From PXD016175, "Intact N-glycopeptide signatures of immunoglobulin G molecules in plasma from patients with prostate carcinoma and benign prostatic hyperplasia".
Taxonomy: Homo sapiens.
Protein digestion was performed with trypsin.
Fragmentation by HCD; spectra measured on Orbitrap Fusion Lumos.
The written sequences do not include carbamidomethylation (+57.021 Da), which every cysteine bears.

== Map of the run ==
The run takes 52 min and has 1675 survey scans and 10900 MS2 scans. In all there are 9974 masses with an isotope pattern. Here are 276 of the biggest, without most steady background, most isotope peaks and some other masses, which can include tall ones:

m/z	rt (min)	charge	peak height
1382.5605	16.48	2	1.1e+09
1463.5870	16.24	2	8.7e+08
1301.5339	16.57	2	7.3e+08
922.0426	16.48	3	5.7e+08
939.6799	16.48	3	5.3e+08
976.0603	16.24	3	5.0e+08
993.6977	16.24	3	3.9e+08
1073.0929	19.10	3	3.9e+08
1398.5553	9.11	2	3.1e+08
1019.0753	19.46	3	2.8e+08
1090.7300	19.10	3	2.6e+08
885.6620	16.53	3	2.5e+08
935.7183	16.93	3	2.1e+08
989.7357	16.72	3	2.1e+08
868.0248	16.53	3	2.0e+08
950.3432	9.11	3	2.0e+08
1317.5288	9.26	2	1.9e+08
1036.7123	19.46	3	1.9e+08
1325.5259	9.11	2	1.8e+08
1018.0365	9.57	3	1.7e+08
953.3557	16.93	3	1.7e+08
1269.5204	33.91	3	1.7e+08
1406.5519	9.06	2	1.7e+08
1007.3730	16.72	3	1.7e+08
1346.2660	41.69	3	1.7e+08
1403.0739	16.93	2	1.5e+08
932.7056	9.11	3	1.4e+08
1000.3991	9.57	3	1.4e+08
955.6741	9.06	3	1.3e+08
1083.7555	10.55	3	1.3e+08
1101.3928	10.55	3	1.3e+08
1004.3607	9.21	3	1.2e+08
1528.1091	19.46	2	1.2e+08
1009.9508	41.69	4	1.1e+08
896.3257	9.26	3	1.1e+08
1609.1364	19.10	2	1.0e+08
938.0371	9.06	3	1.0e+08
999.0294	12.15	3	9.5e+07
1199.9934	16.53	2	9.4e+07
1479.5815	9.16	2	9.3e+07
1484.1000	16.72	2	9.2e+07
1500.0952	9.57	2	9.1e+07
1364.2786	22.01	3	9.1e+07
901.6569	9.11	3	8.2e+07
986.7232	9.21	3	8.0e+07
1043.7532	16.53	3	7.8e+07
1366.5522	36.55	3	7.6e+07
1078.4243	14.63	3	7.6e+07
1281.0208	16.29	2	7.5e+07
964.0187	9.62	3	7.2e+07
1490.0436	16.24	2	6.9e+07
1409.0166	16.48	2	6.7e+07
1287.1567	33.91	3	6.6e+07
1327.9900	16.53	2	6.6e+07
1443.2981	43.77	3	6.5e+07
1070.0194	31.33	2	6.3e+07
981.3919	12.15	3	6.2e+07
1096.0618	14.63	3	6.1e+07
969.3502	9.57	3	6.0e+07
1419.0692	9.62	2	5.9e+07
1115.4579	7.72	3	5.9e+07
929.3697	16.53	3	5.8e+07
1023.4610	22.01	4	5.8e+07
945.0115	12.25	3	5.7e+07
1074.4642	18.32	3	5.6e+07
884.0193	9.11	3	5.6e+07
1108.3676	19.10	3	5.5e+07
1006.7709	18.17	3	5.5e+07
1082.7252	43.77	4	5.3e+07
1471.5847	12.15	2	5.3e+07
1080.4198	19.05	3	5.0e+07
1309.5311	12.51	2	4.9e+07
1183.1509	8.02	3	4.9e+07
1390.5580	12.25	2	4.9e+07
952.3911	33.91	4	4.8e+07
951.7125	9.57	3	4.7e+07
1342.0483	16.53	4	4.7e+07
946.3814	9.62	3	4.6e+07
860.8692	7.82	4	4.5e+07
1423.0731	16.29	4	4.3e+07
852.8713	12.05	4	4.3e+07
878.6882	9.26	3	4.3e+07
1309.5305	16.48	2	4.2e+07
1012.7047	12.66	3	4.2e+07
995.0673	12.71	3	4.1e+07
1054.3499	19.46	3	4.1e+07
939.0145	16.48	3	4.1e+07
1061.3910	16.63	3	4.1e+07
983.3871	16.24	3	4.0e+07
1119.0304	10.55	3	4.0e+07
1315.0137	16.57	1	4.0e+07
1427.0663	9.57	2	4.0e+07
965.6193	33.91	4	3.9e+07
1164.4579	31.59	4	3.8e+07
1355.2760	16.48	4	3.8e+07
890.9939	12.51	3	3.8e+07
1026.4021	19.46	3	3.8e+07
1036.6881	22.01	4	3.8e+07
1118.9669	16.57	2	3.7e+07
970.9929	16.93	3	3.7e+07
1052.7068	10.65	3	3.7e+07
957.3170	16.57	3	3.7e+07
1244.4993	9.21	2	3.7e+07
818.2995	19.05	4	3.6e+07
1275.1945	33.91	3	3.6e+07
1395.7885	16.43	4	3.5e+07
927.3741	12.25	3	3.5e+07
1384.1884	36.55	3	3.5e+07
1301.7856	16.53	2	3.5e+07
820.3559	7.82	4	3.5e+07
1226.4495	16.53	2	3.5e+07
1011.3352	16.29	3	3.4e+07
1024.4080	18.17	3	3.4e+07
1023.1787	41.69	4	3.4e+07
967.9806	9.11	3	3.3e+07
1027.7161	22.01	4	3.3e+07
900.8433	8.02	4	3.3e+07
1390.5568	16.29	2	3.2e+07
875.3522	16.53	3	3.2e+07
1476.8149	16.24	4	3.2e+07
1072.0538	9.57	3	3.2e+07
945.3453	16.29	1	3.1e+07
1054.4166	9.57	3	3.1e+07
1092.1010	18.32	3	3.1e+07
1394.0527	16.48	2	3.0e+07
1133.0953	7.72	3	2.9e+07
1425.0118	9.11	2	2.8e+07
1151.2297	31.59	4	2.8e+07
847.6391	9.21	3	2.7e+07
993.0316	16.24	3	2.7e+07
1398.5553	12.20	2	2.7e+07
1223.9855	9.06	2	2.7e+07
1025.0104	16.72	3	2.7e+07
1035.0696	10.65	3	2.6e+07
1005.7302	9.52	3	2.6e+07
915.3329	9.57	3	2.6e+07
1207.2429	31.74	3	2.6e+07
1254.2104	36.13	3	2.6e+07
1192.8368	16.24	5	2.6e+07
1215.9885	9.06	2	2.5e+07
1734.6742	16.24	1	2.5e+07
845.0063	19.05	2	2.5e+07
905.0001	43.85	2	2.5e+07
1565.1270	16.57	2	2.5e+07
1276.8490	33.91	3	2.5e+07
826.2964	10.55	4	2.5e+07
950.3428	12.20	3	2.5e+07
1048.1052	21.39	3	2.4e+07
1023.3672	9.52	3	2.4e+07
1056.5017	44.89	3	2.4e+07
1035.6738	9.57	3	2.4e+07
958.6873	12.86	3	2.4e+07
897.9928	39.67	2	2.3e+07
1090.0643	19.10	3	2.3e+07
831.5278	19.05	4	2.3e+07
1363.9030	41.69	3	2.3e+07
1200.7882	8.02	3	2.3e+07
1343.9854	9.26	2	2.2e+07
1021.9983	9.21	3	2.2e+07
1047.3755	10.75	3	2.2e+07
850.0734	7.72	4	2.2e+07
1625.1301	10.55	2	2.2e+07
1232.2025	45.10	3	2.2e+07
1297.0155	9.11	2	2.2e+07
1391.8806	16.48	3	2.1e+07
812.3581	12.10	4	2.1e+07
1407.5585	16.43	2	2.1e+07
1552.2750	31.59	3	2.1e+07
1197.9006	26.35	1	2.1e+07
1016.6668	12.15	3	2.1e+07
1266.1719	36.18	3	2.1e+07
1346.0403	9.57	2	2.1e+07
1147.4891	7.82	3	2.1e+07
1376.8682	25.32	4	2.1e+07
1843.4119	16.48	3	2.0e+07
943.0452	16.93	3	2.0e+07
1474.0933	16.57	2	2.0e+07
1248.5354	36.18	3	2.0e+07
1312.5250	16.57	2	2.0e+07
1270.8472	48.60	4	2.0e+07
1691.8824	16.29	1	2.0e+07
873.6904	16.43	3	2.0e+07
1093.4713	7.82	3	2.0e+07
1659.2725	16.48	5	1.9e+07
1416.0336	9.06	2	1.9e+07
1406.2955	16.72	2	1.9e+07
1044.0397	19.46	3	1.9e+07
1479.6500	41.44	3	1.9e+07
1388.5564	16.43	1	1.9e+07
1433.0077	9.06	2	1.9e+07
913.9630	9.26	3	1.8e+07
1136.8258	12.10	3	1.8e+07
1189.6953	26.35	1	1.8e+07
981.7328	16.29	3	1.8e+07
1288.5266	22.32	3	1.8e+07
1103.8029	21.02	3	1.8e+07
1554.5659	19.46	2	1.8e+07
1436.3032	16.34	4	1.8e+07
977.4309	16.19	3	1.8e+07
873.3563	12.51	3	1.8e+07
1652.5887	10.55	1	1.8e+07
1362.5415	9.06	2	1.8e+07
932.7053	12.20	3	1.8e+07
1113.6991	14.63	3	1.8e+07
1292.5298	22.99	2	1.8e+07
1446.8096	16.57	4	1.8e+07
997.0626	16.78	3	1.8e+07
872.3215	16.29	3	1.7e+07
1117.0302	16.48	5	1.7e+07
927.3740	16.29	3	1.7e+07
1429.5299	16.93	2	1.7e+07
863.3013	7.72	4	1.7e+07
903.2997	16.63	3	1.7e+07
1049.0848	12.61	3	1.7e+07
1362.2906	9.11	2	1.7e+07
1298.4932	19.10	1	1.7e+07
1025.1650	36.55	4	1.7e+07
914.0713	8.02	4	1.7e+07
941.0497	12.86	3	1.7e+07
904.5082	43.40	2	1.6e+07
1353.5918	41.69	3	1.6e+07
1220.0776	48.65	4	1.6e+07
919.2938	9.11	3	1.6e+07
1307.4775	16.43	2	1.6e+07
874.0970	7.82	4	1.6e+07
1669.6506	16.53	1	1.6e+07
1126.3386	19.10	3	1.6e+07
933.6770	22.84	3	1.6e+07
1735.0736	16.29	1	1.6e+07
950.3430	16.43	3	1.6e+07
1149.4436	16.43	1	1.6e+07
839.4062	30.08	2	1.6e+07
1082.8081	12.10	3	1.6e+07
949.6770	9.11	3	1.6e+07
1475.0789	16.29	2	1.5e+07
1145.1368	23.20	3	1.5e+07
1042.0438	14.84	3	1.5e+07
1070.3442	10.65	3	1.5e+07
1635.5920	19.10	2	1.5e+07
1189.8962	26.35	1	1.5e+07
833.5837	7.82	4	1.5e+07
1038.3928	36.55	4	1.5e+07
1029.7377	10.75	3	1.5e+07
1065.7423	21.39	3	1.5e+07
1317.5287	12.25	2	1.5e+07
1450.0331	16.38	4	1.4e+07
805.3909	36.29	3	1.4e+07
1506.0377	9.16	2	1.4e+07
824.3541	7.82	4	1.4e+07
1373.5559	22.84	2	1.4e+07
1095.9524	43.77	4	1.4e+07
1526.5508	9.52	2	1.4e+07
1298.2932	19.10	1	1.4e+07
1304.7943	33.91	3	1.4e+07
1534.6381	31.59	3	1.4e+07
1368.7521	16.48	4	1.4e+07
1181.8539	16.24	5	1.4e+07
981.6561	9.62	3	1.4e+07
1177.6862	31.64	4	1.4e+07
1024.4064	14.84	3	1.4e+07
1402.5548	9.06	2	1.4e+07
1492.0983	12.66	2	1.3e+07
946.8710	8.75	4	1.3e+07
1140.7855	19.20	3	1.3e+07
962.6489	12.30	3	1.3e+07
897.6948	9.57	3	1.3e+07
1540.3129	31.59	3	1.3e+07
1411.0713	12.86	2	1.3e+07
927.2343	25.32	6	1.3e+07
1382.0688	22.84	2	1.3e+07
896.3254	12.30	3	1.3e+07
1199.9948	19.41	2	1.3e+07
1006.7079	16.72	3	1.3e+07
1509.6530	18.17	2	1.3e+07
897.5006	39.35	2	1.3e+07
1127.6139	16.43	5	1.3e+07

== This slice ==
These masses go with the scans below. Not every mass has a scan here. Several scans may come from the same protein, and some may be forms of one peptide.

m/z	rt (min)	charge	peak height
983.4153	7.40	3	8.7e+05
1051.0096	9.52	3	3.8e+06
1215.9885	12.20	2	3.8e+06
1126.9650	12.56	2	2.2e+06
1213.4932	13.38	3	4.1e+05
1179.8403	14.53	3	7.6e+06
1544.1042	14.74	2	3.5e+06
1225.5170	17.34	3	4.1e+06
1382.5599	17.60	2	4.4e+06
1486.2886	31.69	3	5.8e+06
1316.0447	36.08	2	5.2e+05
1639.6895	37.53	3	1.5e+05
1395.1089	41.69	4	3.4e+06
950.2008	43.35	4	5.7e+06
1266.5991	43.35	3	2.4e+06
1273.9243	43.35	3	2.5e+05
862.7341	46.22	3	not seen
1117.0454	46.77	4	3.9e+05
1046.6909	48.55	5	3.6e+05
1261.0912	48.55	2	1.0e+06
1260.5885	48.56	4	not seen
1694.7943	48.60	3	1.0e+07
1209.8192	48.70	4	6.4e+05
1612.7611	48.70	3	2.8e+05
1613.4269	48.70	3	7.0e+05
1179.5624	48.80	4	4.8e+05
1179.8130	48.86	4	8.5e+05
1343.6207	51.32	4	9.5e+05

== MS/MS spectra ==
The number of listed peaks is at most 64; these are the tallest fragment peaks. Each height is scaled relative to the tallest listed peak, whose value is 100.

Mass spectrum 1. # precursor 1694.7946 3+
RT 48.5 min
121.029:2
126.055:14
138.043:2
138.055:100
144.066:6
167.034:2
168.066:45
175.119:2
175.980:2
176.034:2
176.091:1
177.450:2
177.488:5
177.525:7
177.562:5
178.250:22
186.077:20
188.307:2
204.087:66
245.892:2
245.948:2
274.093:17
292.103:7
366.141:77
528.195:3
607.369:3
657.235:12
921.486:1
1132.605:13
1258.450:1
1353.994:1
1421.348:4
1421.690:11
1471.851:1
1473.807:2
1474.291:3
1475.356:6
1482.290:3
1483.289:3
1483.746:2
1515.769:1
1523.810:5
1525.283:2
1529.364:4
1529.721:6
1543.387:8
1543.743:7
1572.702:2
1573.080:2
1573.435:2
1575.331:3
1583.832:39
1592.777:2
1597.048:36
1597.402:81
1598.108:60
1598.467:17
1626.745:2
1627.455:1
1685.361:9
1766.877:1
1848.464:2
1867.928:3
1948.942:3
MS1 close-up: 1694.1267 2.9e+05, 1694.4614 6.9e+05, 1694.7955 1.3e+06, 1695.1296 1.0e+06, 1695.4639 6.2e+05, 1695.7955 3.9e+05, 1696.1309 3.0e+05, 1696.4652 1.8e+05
Sequence: no peptide assigned

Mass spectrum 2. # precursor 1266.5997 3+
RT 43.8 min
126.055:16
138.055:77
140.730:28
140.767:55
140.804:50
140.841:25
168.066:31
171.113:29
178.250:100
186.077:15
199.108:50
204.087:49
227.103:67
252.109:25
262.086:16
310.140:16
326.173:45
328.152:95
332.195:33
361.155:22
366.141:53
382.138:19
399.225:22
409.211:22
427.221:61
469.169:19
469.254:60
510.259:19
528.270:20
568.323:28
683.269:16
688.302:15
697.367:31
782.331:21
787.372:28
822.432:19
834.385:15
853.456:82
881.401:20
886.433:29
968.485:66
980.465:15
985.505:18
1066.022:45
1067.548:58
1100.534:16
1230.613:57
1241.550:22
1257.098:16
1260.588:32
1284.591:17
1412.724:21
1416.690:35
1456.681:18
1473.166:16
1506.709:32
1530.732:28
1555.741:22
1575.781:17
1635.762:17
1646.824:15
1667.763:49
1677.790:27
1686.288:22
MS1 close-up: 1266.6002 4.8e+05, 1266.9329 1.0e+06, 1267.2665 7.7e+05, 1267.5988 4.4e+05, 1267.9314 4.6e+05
Sequence: TPEVTCVVVDVSHEDPEVQFNWYVDGVEVHNAK
Match probability: 99%
Protein: Immunoglobulin heavy constant gamma 2 (IGHG2, P01859)
Fragment assignments:
m/z 171.113: a2
m/z 199.108: b2
m/z 227.103: int(PE)
m/z 252.109: int(HN)
m/z 262.086: int(TC)
m/z 310.140: b3-H2O
m/z 326.173: int(PEV)
m/z 328.152: b3
m/z 332.195: y3
m/z 361.155: int(VTC)
m/z 382.138: int(HED)
m/z 399.225: a4
m/z 409.211: b4-H2O
m/z 427.221: b4
m/z 469.169: int(SHED)
m/z 469.254: y4
m/z 510.259: b5-H2O
m/z 528.270: b5
m/z 568.323: y5
m/z 688.302: b6
m/z 697.367: y6
m/z 787.372: b7
m/z 834.385: b15++
m/z 853.456: y8
m/z 886.433: b8
m/z 968.485: y9
m/z 985.505: b9
m/z 1066.022: y18++
m/z 1067.548: y10
m/z 1100.534: b10
m/z 1230.613: y11
m/z 1260.588: p-H2O+++
m/z 1284.591: b22++
m/z 1416.690: y12
m/z 1456.681: y25++
m/z 1473.166: b25++
m/z 1530.732: y13
m/z 1555.741: y27++
m/z 1635.762: y28++
m/z 1667.763: b15
m/z 1677.790: y14
m/z 1686.288: y29++

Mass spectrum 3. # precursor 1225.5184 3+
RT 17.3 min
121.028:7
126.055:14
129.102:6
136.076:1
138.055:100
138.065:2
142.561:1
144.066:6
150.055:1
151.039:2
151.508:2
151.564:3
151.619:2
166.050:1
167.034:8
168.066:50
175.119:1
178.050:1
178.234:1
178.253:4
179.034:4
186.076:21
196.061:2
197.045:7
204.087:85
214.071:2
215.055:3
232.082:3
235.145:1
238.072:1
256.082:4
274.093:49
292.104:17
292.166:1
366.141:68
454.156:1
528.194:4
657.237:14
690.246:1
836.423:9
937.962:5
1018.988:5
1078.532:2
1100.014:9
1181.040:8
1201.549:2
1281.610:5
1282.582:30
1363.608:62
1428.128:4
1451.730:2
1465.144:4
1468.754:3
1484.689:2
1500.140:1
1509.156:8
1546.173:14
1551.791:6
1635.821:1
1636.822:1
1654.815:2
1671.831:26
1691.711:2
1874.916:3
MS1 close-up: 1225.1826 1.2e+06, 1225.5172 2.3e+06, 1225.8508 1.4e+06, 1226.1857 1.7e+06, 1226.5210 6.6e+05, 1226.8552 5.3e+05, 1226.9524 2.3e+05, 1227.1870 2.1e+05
Sequence: not identified

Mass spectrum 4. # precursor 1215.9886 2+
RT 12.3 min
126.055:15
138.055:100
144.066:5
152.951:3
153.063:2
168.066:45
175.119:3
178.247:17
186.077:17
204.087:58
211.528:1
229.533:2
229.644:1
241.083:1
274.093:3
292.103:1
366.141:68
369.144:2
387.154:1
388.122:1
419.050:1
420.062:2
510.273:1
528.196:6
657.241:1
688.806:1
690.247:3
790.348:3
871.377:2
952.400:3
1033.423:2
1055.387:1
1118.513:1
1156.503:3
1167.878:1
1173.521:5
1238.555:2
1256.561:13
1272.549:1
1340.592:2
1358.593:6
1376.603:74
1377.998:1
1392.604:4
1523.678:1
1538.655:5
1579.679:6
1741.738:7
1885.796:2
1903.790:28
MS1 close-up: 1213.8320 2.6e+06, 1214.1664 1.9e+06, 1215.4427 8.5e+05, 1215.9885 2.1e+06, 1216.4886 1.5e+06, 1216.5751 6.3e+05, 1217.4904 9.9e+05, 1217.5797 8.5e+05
Sequence: EEQYNSTFR, glycosylated (about 1257 Da of glycan, composition uncertain)
Match probability: 90%
Protein: Immunoglobulin heavy constant gamma 3 (IGHG3, P01860)
Fragment assignments:
m/z 138.055: ox HexNAc fragment
m/z 144.066: ox HexNAc fragment
m/z 168.066: ox HexNAc-2H2O
m/z 175.119: y1
m/z 186.077: ox HexNAc-H2O
m/z 204.087: ox HexNAc
m/z 241.083: b2-H2O
m/z 366.141: ox HexHexNAc
m/z 369.144: b3-H2O
m/z 387.154: b3
m/z 510.273: y4
m/z 528.196: ox Hex2HexNAc
m/z 688.806: Y1++
m/z 790.348: Y2++
m/z 871.377: Y3++
m/z 952.400: Y4++
m/z 1033.423: Y5++
m/z 1173.521: Y0
m/z 1376.603: Y1
m/z 1579.679: Y2
m/z 1741.738: Y3
m/z 1903.790: Y4

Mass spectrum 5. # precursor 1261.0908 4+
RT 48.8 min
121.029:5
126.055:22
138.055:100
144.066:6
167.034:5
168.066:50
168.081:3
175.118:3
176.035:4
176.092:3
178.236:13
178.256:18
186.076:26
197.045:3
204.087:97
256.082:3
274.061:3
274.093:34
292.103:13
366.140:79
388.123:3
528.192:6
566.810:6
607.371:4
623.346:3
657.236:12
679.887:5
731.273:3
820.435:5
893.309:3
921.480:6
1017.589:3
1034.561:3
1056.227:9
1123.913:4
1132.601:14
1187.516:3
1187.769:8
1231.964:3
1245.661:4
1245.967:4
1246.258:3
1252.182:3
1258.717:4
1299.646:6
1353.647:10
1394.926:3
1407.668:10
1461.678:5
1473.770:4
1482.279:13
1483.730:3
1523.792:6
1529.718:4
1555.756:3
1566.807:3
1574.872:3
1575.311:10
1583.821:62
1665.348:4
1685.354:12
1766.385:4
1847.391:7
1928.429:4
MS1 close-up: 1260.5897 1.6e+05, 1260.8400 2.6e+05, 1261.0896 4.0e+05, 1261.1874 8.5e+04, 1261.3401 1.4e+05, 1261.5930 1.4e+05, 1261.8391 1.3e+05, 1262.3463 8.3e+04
Sequence: LSLHRPALEDLLLGSEAN[+2075.7299]LTCTLTGLR picked at isotope +2
Match probability: 90%
Protein: Immunoglobulin heavy constant alpha 1 (IGHA1, P01876) (or a close relative)
Fragment assignments:
m/z 138.055: ox HexNAc fragment
m/z 144.066: ox HexNAc fragment
m/z 168.066: ox HexNAc-2H2O
m/z 175.118: y1
m/z 186.076: ox HexNAc-H2O
m/z 204.087: ox HexNAc
m/z 274.093: ox NeuAc-H2O
m/z 292.103: ox NeuAc
m/z 366.140: ox HexHexNAc
m/z 528.192: ox Hex2HexNAc
m/z 566.810: b10++
m/z 607.371: b5
m/z 623.346: b11++
m/z 657.236: ox HexHexNAcNeuAc
m/z 679.887: b12++
m/z 820.435: y7
m/z 921.480: y8
m/z 1017.589: b9
m/z 1034.561: y9
m/z 1056.227: Y1+++
m/z 1123.913: Y2+++
m/z 1132.601: b10
m/z 1231.964: Y4+++
m/z 1482.279: Y0++
m/z 1583.821: Y1++
m/z 1685.354: Y2++
m/z 1766.385: Y3++
m/z 1928.429: Y5++

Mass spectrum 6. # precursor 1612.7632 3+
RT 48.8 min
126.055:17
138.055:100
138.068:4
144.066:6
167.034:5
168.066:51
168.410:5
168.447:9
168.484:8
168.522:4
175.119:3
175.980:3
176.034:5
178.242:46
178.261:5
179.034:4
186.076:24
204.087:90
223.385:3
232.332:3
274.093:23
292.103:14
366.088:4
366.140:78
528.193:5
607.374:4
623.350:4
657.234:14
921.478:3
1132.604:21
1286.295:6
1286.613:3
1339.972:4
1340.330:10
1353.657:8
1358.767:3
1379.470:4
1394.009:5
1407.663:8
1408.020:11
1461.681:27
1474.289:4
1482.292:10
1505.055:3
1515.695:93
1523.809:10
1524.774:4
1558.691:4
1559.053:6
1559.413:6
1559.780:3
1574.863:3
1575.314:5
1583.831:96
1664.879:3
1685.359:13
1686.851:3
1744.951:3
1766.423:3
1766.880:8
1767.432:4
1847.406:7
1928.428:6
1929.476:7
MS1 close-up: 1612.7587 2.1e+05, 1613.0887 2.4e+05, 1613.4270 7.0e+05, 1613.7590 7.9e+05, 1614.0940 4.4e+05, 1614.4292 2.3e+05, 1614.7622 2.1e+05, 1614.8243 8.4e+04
Sequence: LSLHRPALEDLLLGSEAN[+1872.6505]LTCTLTGLR
Match probability: 90%
Protein: Immunoglobulin heavy constant alpha 1 (IGHA1, P01876) (or a close relative)
Fragment assignments:
m/z 138.055: ox HexNAc fragment
m/z 144.066: ox HexNAc fragment
m/z 168.066: ox HexNAc-2H2O
m/z 175.119: y1
m/z 186.076: ox HexNAc-H2O
m/z 204.087: ox HexNAc
m/z 274.093: ox NeuAc-H2O
m/z 292.103: ox NeuAc
m/z 366.140: ox HexHexNAc
m/z 528.193: ox Hex2HexNAc
m/z 623.350: b11++
m/z 657.234: ox HexHexNAcNeuAc
m/z 921.478: y8
m/z 1132.604: b10
m/z 1358.767: b12
m/z 1482.292: Y0++
m/z 1583.831: Y1++
m/z 1685.359: Y2++
m/z 1744.951: b16
m/z 1847.406: Y4++

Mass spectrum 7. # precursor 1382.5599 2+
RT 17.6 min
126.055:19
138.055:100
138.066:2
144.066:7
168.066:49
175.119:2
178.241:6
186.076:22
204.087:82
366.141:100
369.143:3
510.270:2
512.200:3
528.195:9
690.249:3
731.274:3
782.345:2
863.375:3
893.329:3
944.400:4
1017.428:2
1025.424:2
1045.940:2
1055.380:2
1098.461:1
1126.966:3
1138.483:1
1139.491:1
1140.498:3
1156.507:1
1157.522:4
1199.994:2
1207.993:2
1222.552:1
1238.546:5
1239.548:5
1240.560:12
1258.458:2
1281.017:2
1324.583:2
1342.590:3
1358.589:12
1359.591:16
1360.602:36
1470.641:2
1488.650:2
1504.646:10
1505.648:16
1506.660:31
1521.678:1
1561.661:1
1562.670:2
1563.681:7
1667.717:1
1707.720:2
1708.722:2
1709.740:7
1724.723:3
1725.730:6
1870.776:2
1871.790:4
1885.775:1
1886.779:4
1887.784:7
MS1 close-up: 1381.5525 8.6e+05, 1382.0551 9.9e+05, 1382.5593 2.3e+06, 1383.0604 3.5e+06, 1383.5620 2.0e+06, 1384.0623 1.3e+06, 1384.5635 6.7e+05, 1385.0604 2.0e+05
Sequence: EEQFN[+1606.5867]STFR
Match probability: 90%
Protein: Immunoglobulin heavy constant gamma 2 (IGHG2, P01859)
Fragment assignments:
m/z 138.055: ox HexNAc fragment
m/z 144.066: ox HexNAc fragment
m/z 168.066: ox HexNAc-2H2O
m/z 175.119: y1
m/z 186.076: ox HexNAc-H2O
m/z 204.087: ox HexNAc
m/z 366.141: ox HexHexNAc
m/z 369.143: b3-H2O
m/z 510.270: y4
m/z 512.200: ox HexHexNAcFuc
m/z 528.195: ox Hex2HexNAc
m/z 782.345: Y2++
m/z 863.375: Y3++
m/z 944.400: Y4++
m/z 1025.424: Y5++
m/z 1157.522: Y0
m/z 1360.602: Y1
m/z 1506.660: Y1+Fuc
m/z 1563.681: Y2
m/z 1709.740: Y2+Fuc
m/z 1725.730: Y3
m/z 1887.784: Y4

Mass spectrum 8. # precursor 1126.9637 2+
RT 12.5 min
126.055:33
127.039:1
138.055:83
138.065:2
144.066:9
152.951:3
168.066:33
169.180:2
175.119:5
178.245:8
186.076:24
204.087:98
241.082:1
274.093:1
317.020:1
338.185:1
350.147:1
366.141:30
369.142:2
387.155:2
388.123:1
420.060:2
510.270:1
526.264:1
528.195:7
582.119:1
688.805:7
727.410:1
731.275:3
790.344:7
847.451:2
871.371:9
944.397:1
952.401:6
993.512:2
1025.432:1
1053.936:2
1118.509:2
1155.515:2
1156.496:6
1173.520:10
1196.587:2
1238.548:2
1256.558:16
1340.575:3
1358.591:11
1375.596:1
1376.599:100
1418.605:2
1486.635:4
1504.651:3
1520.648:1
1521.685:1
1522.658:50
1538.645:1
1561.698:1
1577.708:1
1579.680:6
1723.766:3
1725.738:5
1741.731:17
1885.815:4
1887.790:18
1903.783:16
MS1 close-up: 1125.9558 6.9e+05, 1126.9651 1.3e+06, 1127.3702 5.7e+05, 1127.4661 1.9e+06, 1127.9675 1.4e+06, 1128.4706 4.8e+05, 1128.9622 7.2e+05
Sequence: EEQFN[+1095.3966]STFR
Match probability: 90%
Protein: Immunoglobulin heavy constant gamma 2 (IGHG2, P01859)
Fragment assignments:
m/z 138.055: ox HexNAc fragment
m/z 144.066: ox HexNAc fragment
m/z 168.066: ox HexNAc-2H2O
m/z 175.119: y1
m/z 186.076: ox HexNAc-H2O
m/z 204.087: ox HexNAc
m/z 241.082: b2-H2O
m/z 366.141: ox HexHexNAc
m/z 369.142: b3-H2O
m/z 387.155: b3
m/z 510.270: y4
m/z 528.195: ox Hex2HexNAc
m/z 944.397: Y4++
m/z 1025.432: Y5++
m/z 1725.738: Y3
m/z 1887.790: Y4

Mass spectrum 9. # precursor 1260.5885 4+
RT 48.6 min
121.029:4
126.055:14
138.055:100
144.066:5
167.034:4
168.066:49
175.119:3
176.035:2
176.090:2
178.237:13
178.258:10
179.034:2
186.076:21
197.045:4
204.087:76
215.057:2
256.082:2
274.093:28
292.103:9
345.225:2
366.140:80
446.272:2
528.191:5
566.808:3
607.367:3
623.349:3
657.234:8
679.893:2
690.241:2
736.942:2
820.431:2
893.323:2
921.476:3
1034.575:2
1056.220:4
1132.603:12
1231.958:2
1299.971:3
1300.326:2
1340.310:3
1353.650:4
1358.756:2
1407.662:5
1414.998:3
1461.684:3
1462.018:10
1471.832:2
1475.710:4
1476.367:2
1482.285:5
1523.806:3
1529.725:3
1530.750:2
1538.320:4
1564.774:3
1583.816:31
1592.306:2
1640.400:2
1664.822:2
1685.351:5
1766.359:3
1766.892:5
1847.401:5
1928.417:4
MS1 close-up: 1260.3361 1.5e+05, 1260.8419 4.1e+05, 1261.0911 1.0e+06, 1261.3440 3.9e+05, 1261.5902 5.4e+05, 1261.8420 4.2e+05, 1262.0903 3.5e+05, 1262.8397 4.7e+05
Sequence: LSLHRPALEDLLLGSEAN[+2075.7299]LTCTLTGLR
Match probability: 90%
Protein: Immunoglobulin heavy constant alpha 1 (IGHA1, P01876) (or a close relative)
Fragment assignments:
m/z 138.055: ox HexNAc fragment
m/z 144.066: ox HexNAc fragment
m/z 168.066: ox HexNAc-2H2O
m/z 175.119: y1
m/z 186.076: ox HexNAc-H2O
m/z 204.087: ox HexNAc
m/z 274.093: ox NeuAc-H2O
m/z 292.103: ox NeuAc
m/z 345.225: y3
m/z 366.140: ox HexHexNAc
m/z 446.272: y4
m/z 528.191: ox Hex2HexNAc
m/z 566.808: b10++
m/z 607.367: b5
m/z 623.349: b11++
m/z 657.234: ox HexHexNAcNeuAc
m/z 679.893: b12++
m/z 820.431: y7
m/z 921.476: y8
m/z 1034.575: y9
m/z 1056.220: Y1+++
m/z 1132.603: b10
m/z 1231.958: Y4+++
m/z 1358.756: b12
m/z 1475.710: y14-NH3
m/z 1482.285: Y0++
m/z 1583.816: Y1++
m/z 1685.351: Y2++
m/z 1847.401: Y4++

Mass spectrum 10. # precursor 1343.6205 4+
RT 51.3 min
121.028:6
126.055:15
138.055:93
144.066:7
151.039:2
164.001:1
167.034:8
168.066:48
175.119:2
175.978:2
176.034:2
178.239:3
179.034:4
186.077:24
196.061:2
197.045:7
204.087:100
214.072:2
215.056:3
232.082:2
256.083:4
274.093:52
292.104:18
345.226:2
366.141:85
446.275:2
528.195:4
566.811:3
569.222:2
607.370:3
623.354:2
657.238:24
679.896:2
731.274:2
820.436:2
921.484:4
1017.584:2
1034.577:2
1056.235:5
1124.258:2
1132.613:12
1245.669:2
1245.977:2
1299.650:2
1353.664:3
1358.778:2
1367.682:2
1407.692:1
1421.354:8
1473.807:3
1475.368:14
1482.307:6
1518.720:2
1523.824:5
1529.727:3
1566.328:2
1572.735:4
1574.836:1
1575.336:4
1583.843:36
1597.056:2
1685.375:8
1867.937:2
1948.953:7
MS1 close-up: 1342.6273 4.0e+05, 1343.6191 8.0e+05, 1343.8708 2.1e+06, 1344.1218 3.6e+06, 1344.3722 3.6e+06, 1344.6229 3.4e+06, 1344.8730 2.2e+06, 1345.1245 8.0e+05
Sequence: LSLHRPALEDLLLGSEAN[+2407.8518]LTCTLTGLR
Match probability: 90%
Protein: Immunoglobulin heavy constant alpha 1 (IGHA1, P01876) (or a close relative)
Fragment assignments:
m/z 138.055: ox HexNAc fragment
m/z 144.066: ox HexNAc fragment
m/z 168.066: ox HexNAc-2H2O
m/z 175.119: y1
m/z 186.077: ox HexNAc-H2O
m/z 204.087: ox HexNAc
m/z 274.093: ox NeuAc-H2O
m/z 292.104: ox NeuAc
m/z 345.226: y3
m/z 366.141: ox HexHexNAc
m/z 446.275: y4
m/z 528.195: ox Hex2HexNAc
m/z 566.811: b10++
m/z 607.370: b5
m/z 623.354: b11++
m/z 657.238: ox HexHexNAcNeuAc
m/z 679.896: b12++
m/z 820.436: y7
m/z 921.484: y8
m/z 1017.584: b9
m/z 1034.577: y9
m/z 1056.235: Y1+++
m/z 1132.613: b10
m/z 1358.778: b12
m/z 1482.307: Y0++
m/z 1583.843: Y1++
m/z 1685.375: Y2++

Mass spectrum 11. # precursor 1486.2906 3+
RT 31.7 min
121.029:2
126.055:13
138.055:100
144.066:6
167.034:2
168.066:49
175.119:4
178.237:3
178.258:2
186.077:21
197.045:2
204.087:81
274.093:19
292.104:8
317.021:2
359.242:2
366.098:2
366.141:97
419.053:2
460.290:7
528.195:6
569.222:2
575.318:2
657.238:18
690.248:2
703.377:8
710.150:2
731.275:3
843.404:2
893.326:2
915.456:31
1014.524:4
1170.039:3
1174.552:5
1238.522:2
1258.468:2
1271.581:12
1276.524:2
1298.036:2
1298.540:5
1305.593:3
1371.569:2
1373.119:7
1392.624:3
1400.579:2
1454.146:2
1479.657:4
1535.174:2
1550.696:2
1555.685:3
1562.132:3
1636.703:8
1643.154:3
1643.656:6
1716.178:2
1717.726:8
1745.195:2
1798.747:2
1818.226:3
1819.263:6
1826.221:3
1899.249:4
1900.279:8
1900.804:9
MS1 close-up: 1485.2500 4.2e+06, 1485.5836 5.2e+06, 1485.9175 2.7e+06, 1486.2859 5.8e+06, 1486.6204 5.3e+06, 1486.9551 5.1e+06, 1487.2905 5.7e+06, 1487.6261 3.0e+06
Sequence: GLTFQQN[+2116.7564]ASSMCVPDQDTAIR picked at isotope +1
Match probability: 90%
Protein: Immunoglobulin heavy constant mu (IGHM, P01871) (or a close relative)
Fragment assignments:
m/z 138.055: ox HexNAc fragment
m/z 144.066: ox HexNAc fragment
m/z 168.066: ox HexNAc-2H2O
m/z 175.119: y1
m/z 186.077: ox HexNAc-H2O
m/z 204.087: ox HexNAc
m/z 274.093: ox NeuAc-H2O
m/z 292.104: ox NeuAc
m/z 359.242: y3
m/z 366.141: ox HexHexNAc
m/z 460.290: y4
m/z 528.195: ox Hex2HexNAc
m/z 575.318: y5
m/z 657.238: ox HexHexNAcNeuAc
m/z 703.377: y6
m/z 843.404: b8-NH3
m/z 915.456: y8
m/z 1014.524: y9
m/z 1170.039: Y0++
m/z 1174.552: y10
m/z 1271.581: Y1++
m/z 1305.593: y11
m/z 1373.119: Y2++
m/z 1392.624: y12
m/z 1454.146: Y3++
m/z 1479.657: y13
m/z 1535.174: Y4++
m/z 1550.696: y14
m/z 1636.703: b15

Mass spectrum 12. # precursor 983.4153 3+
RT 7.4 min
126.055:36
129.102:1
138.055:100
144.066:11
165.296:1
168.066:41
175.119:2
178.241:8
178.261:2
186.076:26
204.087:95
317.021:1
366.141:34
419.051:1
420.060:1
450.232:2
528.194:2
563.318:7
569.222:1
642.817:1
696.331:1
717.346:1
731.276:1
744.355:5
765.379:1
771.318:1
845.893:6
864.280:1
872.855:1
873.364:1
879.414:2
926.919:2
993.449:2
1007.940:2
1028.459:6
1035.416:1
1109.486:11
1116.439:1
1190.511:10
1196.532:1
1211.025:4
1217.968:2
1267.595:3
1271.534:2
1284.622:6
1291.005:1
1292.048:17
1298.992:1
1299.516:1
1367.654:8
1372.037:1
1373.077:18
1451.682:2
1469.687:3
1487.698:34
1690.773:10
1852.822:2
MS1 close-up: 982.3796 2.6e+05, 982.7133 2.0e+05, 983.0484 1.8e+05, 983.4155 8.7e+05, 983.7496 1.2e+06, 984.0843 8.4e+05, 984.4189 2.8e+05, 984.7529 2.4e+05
Sequence: YKN[+1663.6082]NSDISSTR
Match probability: 90%
Protein: Immunoglobulin heavy constant mu (IGHM, P01871)
Fragment assignments:
m/z 138.055: ox HexNAc fragment
m/z 144.066: ox HexNAc fragment
m/z 168.066: ox HexNAc-2H2O
m/z 175.119: y1
m/z 186.076: ox HexNAc-H2O
m/z 204.087: ox HexNAc
m/z 366.141: ox HexHexNAc
m/z 450.232: y4
m/z 528.194: ox Hex2HexNAc
m/z 563.318: y5
m/z 642.817: Y0++
m/z 744.355: Y1++
m/z 765.379: y7
m/z 845.893: Y2++
m/z 879.414: y8
m/z 926.919: Y3++
m/z 993.449: y9
m/z 1007.940: Y4++
m/z 1284.622: Y0
m/z 1487.698: Y1
m/z 1690.773: Y2
m/z 1852.822: Y3

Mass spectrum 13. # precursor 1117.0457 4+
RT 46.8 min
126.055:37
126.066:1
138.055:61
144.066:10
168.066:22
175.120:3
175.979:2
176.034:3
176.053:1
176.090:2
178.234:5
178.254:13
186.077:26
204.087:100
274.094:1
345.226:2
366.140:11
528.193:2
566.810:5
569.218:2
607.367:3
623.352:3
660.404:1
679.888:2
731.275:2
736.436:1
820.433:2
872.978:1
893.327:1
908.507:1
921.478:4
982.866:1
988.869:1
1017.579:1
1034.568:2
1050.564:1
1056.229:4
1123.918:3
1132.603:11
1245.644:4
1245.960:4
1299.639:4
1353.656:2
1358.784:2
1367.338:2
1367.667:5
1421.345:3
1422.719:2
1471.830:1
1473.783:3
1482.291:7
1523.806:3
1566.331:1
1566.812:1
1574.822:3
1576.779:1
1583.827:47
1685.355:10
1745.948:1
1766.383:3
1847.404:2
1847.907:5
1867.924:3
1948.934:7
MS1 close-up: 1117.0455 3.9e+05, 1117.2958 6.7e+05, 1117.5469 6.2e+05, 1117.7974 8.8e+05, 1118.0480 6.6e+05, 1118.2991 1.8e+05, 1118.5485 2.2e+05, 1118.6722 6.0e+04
Sequence: LSLHRPALEDLLLGSEAN[+1501.5553]LTCTLTGLR
Match probability: 90%
Protein: Immunoglobulin heavy constant alpha 1 (IGHA1, P01876) (or a close relative)
Fragment assignments:
m/z 138.055: ox HexNAc fragment
m/z 144.066: ox HexNAc fragment
m/z 168.066: ox HexNAc-2H2O
m/z 175.120: y1
m/z 186.077: ox HexNAc-H2O
m/z 204.087: ox HexNAc
m/z 345.226: y3
m/z 366.140: ox HexHexNAc
m/z 528.193: ox Hex2HexNAc
m/z 566.810: b10++
m/z 607.367: b5
m/z 623.352: b11++
m/z 660.404: y6
m/z 679.888: b12++
m/z 736.436: b13++
m/z 820.433: y7
m/z 872.978: b16++
m/z 908.507: b17++
m/z 921.478: y8
m/z 1017.579: b9
m/z 1034.568: y9
m/z 1056.229: Y1+++
m/z 1123.918: Y2+++
m/z 1132.603: b10
m/z 1358.784: b12
m/z 1482.291: Y0++
m/z 1583.827: Y1++
m/z 1685.355: Y2++
m/z 1766.383: Y3++
m/z 1847.404: Y4++
m/z 1847.907: Y4++ 13C

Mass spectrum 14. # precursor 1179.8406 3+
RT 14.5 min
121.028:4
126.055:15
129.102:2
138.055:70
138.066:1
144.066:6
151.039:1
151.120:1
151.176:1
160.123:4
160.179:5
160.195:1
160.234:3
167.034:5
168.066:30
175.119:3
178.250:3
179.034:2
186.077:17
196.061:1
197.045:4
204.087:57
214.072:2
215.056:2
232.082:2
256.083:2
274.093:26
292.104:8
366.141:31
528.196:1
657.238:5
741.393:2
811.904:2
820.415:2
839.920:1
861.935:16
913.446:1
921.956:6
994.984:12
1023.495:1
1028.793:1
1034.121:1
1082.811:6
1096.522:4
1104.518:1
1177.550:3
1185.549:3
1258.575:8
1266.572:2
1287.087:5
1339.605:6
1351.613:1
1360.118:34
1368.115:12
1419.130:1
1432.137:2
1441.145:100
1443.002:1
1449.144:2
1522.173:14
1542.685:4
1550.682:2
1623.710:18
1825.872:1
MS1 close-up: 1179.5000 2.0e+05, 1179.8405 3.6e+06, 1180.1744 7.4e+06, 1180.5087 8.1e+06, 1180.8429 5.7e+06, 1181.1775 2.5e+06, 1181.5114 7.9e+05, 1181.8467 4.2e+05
Sequence: unassigned

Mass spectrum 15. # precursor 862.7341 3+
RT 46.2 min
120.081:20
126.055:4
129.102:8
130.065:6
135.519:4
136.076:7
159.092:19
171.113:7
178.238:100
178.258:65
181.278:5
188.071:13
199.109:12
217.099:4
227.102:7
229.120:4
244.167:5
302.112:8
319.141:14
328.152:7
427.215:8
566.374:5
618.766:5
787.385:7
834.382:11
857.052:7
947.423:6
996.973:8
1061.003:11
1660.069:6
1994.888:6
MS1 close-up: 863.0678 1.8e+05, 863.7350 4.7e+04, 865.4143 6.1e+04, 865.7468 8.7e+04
Compared with scan 2, the neutral mass is about 1211.60 Da lighter. Shared peaks include that scan's b2, b3, b4 and b15++. Shifted by that mass: that scan's y13 to 319.141 (y2 here).
Sequence: TPEVTCVVVDVSHEDPEVQFNW
Match probability: 90%
Protein: Immunoglobulin heavy constant gamma 2 (IGHG2, P01859)
Fragment assignments:
m/z 120.081: immonium F
m/z 159.092: immonium W
m/z 171.113: a2
m/z 199.109: b2
m/z 302.112: y2-NH3
m/z 319.141: y2
m/z 328.152: b3
m/z 427.215: b4
m/z 834.382: b15++
m/z 857.052: p-NH3+++
m/z 947.423: b17++
m/z 996.973: b18++
m/z 1061.003: b19++

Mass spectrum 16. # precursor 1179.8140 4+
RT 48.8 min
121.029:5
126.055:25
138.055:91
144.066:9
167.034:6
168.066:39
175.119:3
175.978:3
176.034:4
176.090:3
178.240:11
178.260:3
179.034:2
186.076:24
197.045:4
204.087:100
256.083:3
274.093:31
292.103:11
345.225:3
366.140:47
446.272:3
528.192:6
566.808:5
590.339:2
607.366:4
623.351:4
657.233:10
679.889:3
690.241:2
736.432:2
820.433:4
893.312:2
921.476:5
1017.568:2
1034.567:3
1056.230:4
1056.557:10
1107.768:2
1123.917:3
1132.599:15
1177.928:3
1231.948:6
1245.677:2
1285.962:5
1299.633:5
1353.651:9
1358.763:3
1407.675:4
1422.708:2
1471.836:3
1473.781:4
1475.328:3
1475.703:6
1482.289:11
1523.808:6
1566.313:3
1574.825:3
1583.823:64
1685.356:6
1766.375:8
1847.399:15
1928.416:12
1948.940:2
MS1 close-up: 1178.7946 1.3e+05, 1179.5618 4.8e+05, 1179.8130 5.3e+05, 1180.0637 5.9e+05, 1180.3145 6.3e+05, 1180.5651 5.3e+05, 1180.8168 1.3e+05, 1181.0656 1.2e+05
Sequence: LSLHRPALEDLLLGSEAN[+1751.6242]LTCTLTGLR picked at isotope +1
Match probability: 90%
Protein: Immunoglobulin heavy constant alpha 1 (IGHA1, P01876) (or a close relative)
Fragment assignments:
m/z 138.055: ox HexNAc fragment
m/z 144.066: ox HexNAc fragment
m/z 168.066: ox HexNAc-2H2O
m/z 175.119: y1
m/z 186.076: ox HexNAc-H2O
m/z 204.087: ox HexNAc
m/z 274.093: ox NeuAc-H2O
m/z 292.103: ox NeuAc
m/z 345.225: y3
m/z 366.140: ox HexHexNAc
m/z 446.272: y4
m/z 528.192: ox Hex2HexNAc
m/z 566.808: b10++
m/z 590.339: b5-NH3
m/z 607.366: b5
m/z 623.351: b11++
m/z 657.233: ox HexHexNAcNeuAc
m/z 679.889: b12++
m/z 736.432: b13++
m/z 820.433: y7
m/z 921.476: y8
m/z 1017.568: b9
m/z 1034.567: y9
m/z 1056.230: Y1+++
m/z 1056.557: Y1+++ 13C
m/z 1123.917: Y2+++
m/z 1132.599: b10
m/z 1177.928: Y3+++
m/z 1231.948: Y4+++
m/z 1245.677: b11
m/z 1285.962: Y5+++
m/z 1358.763: b12
m/z 1471.836: b13
m/z 1475.703: y14-NH3
m/z 1482.289: Y0++
m/z 1583.823: Y1++
m/z 1685.356: Y2++
m/z 1766.375: Y3++
m/z 1847.399: Y4++

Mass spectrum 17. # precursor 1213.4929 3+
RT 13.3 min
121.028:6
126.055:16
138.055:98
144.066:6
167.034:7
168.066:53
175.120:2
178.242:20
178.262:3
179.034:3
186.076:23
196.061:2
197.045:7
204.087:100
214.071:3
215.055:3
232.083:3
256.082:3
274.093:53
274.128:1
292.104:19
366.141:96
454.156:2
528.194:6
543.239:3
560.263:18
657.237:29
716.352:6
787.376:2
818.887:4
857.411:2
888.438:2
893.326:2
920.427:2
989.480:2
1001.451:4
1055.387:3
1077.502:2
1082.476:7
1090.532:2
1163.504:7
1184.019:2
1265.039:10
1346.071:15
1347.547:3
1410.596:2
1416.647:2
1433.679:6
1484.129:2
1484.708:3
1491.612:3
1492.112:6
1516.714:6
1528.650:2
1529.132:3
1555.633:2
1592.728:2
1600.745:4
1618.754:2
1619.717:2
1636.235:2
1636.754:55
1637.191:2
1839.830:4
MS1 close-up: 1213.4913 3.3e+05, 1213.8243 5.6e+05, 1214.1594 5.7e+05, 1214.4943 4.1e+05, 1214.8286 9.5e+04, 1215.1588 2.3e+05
Sequence: GTAN[+2204.7724]TTTAGVPCQR
Match probability: 90%
Protein: Hepatocyte growth factor-like protein (MST1, P26927)
Fragment assignments:
m/z 138.055: ox HexNAc fragment
m/z 144.066: ox HexNAc fragment
m/z 168.066: ox HexNAc-2H2O
m/z 175.120: y1
m/z 186.076: ox HexNAc-H2O
m/z 204.087: ox HexNAc
m/z 274.093: ox NeuAc-H2O
m/z 292.104: ox NeuAc
m/z 366.141: ox HexHexNAc
m/z 528.194: ox Hex2HexNAc
m/z 543.239: y4-NH3
m/z 560.263: y4
m/z 657.237: ox HexHexNAcNeuAc
m/z 716.352: y6
m/z 787.376: y7
m/z 818.887: Y1++
m/z 857.411: b10-NH3
m/z 888.438: y8
m/z 920.427: Y2++
m/z 989.480: y9
m/z 1001.451: Y3++
m/z 1082.476: Y4++
m/z 1090.532: y10
m/z 1163.504: Y5++
m/z 1433.679: Y0
m/z 1636.754: Y1
m/z 1839.830: Y2

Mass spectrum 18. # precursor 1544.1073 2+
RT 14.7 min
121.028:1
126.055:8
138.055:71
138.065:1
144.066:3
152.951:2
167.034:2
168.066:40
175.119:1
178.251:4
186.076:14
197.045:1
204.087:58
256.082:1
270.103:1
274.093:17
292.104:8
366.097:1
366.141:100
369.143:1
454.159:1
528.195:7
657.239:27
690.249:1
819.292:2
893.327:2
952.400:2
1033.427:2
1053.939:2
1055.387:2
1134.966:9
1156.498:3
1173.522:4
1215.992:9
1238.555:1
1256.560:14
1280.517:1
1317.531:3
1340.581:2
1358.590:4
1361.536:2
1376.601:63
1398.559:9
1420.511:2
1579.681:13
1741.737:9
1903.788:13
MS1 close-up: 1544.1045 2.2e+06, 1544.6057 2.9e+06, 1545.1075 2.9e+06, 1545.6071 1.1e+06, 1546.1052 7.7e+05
Sequence: no peptide assigned

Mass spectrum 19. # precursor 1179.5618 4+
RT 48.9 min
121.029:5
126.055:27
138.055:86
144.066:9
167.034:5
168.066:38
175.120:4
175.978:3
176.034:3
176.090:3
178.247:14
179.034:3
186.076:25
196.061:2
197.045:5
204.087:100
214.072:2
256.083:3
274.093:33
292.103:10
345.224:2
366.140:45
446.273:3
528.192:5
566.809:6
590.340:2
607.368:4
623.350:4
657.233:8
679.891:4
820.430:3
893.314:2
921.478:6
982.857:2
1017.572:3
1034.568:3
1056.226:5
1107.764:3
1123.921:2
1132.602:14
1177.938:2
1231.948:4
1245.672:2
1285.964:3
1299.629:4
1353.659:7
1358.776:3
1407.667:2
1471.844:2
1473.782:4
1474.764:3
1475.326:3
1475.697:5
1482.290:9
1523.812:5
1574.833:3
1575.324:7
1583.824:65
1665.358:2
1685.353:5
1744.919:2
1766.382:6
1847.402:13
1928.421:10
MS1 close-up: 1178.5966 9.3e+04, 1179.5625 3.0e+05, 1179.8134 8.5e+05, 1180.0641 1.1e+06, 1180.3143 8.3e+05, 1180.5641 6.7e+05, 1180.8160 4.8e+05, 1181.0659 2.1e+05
Sequence: LSLHRPALEDLLLGSEAN[+1751.6242]LTCTLTGLR
Match probability: 90%
Protein: Immunoglobulin heavy constant alpha 1 (IGHA1, P01876) (or a close relative)
Fragment assignments:
m/z 138.055: ox HexNAc fragment
m/z 144.066: ox HexNAc fragment
m/z 168.066: ox HexNAc-2H2O
m/z 175.120: y1
m/z 186.076: ox HexNAc-H2O
m/z 204.087: ox HexNAc
m/z 274.093: ox NeuAc-H2O
m/z 292.103: ox NeuAc
m/z 345.224: y3
m/z 366.140: ox HexHexNAc
m/z 446.273: y4
m/z 528.192: ox Hex2HexNAc
m/z 566.809: b10++
m/z 590.340: b5-NH3
m/z 607.368: b5
m/z 623.350: b11++
m/z 657.233: ox HexHexNAcNeuAc
m/z 679.891: b12++
m/z 820.430: y7
m/z 921.478: y8
m/z 1017.572: b9
m/z 1034.568: y9
m/z 1056.226: Y1+++
m/z 1123.921: Y2+++
m/z 1132.602: b10
m/z 1177.938: Y3+++
m/z 1231.948: Y4+++
m/z 1245.672: b11
m/z 1285.964: Y5+++
m/z 1358.776: b12
m/z 1471.844: b13
m/z 1475.697: y14-NH3
m/z 1482.290: Y0++
m/z 1583.824: Y1++
m/z 1685.353: Y2++
m/z 1766.382: Y3++
m/z 1847.402: Y4++

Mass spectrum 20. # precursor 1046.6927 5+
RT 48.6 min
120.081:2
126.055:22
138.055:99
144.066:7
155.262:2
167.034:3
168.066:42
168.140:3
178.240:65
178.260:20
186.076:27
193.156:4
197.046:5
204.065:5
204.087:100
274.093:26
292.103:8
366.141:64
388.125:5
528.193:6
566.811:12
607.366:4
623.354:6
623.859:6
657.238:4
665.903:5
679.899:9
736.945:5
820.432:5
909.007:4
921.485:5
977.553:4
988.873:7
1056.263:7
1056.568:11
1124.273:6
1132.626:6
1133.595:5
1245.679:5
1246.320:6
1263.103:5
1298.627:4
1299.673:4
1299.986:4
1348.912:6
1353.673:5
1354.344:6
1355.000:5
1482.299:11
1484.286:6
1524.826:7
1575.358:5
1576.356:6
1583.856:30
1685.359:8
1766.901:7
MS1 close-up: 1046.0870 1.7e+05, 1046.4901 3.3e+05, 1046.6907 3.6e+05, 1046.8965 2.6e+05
Sequence: LSLHRPALEDLLLGSEANLTCTLTGLR carrying about 2264 Da of N-glycan of unsettled composition, taking the precursor as the M+2 isotope peak
Match probability: 90%
Protein: Immunoglobulin heavy constant alpha 1 (IGHA1, P01876) (or a close relative)
Fragment assignments:
m/z 138.055: ox HexNAc fragment
m/z 144.066: ox HexNAc fragment
m/z 168.066: ox HexNAc-2H2O
m/z 186.076: ox HexNAc-H2O
m/z 204.087: ox HexNAc
m/z 366.141: ox HexHexNAc
m/z 528.193: ox Hex2HexNAc
m/z 566.811: b10++
m/z 607.366: b5
m/z 623.354: b11++
m/z 623.859: b11++ 13C
m/z 679.899: b12++
m/z 820.432: y7
m/z 921.485: y8
m/z 1132.626: b10
m/z 1245.679: b11
m/z 1482.299: Y0++
m/z 1583.856: Y1++
m/z 1685.359: Y2++

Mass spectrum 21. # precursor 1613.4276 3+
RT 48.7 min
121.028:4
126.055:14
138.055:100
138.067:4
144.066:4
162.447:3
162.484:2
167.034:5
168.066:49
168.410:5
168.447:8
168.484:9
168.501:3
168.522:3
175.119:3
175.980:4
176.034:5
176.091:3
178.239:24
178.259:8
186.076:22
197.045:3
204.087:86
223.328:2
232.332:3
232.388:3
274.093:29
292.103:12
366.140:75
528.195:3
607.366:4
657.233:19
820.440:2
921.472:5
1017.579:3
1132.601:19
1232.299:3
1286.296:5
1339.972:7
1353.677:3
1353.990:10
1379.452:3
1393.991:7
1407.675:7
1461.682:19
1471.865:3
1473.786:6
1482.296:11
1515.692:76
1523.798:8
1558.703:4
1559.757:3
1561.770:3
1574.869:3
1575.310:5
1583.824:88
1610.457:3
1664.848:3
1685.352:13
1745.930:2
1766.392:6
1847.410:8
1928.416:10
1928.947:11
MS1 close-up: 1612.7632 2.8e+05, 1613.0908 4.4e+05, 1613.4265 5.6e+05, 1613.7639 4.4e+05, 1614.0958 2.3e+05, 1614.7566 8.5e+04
Sequence: LSLHRPALEDLLLGSEAN[+1872.6505]LTCTLTGLR picked at isotope +2
Match probability: 90%
Protein: Immunoglobulin heavy constant alpha 1 (IGHA1, P01876) (or a close relative)
Fragment assignments:
m/z 138.055: ox HexNAc fragment
m/z 144.066: ox HexNAc fragment
m/z 168.066: ox HexNAc-2H2O
m/z 175.119: y1
m/z 186.076: ox HexNAc-H2O
m/z 204.087: ox HexNAc
m/z 274.093: ox NeuAc-H2O
m/z 292.103: ox NeuAc
m/z 366.140: ox HexHexNAc
m/z 528.195: ox Hex2HexNAc
m/z 607.366: b5
m/z 657.233: ox HexHexNAcNeuAc
m/z 820.440: y7
m/z 921.472: y8
m/z 1017.579: b9
m/z 1132.601: b10
m/z 1471.865: b13
m/z 1482.296: Y0++
m/z 1583.824: Y1++
m/z 1685.352: Y2++
m/z 1766.392: Y3++
m/z 1847.410: Y4++

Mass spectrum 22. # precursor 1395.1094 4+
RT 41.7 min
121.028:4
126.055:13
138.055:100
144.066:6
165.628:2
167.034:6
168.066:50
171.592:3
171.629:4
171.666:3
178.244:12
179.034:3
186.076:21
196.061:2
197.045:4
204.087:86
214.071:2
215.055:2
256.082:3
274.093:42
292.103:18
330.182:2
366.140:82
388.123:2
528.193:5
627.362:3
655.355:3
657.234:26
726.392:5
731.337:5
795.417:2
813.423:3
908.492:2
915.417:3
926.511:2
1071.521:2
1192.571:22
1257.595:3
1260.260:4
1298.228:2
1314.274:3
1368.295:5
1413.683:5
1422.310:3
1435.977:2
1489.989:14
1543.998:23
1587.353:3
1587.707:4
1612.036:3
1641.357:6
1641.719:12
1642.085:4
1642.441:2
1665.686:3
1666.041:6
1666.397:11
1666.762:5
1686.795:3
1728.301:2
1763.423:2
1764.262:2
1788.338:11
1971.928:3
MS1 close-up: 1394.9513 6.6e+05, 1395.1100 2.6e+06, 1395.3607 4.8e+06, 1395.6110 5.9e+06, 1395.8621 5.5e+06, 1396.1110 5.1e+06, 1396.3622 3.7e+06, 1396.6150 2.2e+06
Sequence: FSLLGHASISCTVEN[+2204.7724]ETIGVWRPSPPTCEK
Match probability: 90%
Protein: C4b-binding protein alpha chain (C4BPA, P04003)
Fragment assignments:
m/z 138.055: ox HexNAc fragment
m/z 144.066: ox HexNAc fragment
m/z 168.066: ox HexNAc-2H2O
m/z 186.076: ox HexNAc-H2O
m/z 204.087: ox HexNAc
m/z 274.093: ox NeuAc-H2O
m/z 292.103: ox NeuAc
m/z 330.182: b3-H2O
m/z 366.140: ox HexHexNAc
m/z 528.193: ox Hex2HexNAc
m/z 627.362: a6
m/z 655.355: b6
m/z 657.234: ox HexHexNAcNeuAc
m/z 726.392: b7
m/z 731.337: y6
m/z 795.417: b8-H2O
m/z 813.423: b8
m/z 908.492: b9-H2O
m/z 915.417: y8
m/z 926.511: b9
m/z 1071.521: y9
m/z 1192.571: Y1+++
m/z 1257.595: y10
m/z 1260.260: Y2+++
m/z 1314.274: Y3+++
m/z 1368.295: Y4+++
m/z 1413.683: y12
m/z 1422.310: Y5+++

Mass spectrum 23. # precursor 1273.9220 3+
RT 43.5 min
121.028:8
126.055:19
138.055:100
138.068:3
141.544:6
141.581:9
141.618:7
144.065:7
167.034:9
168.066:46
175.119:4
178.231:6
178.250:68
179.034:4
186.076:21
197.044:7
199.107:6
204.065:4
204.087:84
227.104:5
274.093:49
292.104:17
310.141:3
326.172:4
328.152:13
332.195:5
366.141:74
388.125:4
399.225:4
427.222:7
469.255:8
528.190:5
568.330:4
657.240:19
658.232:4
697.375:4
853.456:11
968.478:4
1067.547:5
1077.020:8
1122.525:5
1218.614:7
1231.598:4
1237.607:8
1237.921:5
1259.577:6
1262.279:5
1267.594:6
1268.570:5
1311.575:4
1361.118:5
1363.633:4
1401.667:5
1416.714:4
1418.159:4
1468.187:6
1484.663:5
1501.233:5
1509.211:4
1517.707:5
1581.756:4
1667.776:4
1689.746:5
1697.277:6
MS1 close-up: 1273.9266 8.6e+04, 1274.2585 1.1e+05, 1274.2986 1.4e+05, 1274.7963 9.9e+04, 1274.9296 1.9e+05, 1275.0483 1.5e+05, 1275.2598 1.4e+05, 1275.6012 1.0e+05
Sequence: TPEVTCVVVDVSHEDPEVQFNWYVDGVEVHNAK + a sodium ion in place of a proton (+21.982 Da) (site open)
Match probability: 40%
Protein: Immunoglobulin heavy constant gamma 2 (IGHG2, P01859), if the peptide is right
Fragment assignments:
m/z 199.107: b2
m/z 310.141: b3-H2O
m/z 328.152: b3
m/z 332.195: y3
m/z 399.225: a4
m/z 427.222: b4
m/z 469.255: y4
m/z 568.330: y5
m/z 697.375: y6
m/z 853.456: y8
m/z 968.478: y9
m/z 1067.547: y10
m/z 1077.020: y18++
m/z 1267.594: y21++
m/z 1416.714: y12
m/z 1418.159: y24++
m/z 1667.776: b15
m/z 1697.277: y29++

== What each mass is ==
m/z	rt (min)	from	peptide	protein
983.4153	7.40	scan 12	YKN[+1663.6082]NSDISSTR	IGHM
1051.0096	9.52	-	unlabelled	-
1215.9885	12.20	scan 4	EEQYNSTFR, glycosylated (about 1257 Da of glycan, composition uncertain)	IGHG3
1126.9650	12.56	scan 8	EEQFN[+1095.3966]STFR	IGHG2
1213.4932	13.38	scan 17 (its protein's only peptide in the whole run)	GTAN[+2204.7724]TTTAGVPCQR	MST1 (rests on one peptide)
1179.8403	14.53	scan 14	unlabelled	-
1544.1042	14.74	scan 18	unlabelled	-
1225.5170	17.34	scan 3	unlabelled	-
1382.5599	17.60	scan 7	EEQFN[+1606.5867]STFR	IGHG2
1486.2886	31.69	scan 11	GLTFQQN[+2116.7564]ASSMCVPDQDTAIR picked at isotope +1	IGHM (or a close relative)
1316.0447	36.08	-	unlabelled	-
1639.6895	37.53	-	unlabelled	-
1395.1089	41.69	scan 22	FSLLGHASISCTVEN[+2204.7724]ETIGVWRPSPPTCEK	C4BPA
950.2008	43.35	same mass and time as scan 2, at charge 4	TPEVTCVVVDVSHEDPEVQFNWYVDGVEVHNAK	IGHG2
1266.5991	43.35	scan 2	TPEVTCVVVDVSHEDPEVQFNWYVDGVEVHNAK	IGHG2
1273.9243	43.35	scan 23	TPEVTCVVVDVSHEDPEVQFNWYVDGVEVHNAK and a sodium ion in place of a proton (+21.982 Da), position not fixed by the fragments (only a guess)	IGHG2, if the peptide is right
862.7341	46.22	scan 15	TPEVTCVVVDVSHEDPEVQFNW	IGHG2
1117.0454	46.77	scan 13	LSLHRPALEDLLLGSEAN[+1501.5553]LTCTLTGLR	IGHA1 (or a close relative)
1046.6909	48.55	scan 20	LSLHRPALEDLLLGSEANLTCTLTGLR plus an N-glycan near 2264 Da; its composition is open, taking the precursor as the M+2 isotope peak	IGHA1 (or a close relative)
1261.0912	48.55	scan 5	LSLHRPALEDLLLGSEAN[+2075.7299]LTCTLTGLR picked at isotope +2	IGHA1 (or a close relative)
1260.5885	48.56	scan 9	LSLHRPALEDLLLGSEAN[+2075.7299]LTCTLTGLR	IGHA1 (or a close relative)
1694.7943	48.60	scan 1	unlabelled	-
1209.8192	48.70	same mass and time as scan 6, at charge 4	LSLHRPALEDLLLGSEAN[+1872.6505]LTCTLTGLR	IGHA1 (or a close relative)
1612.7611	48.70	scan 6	LSLHRPALEDLLLGSEAN[+1872.6505]LTCTLTGLR	IGHA1 (or a close relative)
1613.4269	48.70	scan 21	LSLHRPALEDLLLGSEAN[+1872.6505]LTCTLTGLR picked at isotope +2	IGHA1 (or a close relative)
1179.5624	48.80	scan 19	LSLHRPALEDLLLGSEAN[+1751.6242]LTCTLTGLR	IGHA1 (or a close relative)
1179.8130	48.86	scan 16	LSLHRPALEDLLLGSEAN[+1751.6242]LTCTLTGLR picked at isotope +1	IGHA1 (or a close relative)
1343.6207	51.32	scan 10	LSLHRPALEDLLLGSEAN[+2407.8518]LTCTLTGLR	IGHA1 (or a close relative)

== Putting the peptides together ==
- Scans 2, 7, 8 and 15: 3 peptides of Immunoglobulin heavy constant gamma 2 (IGHG2, P01859). These scans cover residues 135-167 and 172-180 of its 395 residues. Scan 23 may belong here too.
- Scans 11 and 12: 2 peptides of Immunoglobulin heavy constant mu (IGHM, P01871). These scans cover residues 44-54 and 203-223 of its 474 residues. 1 of the peptides could also come from a close relative.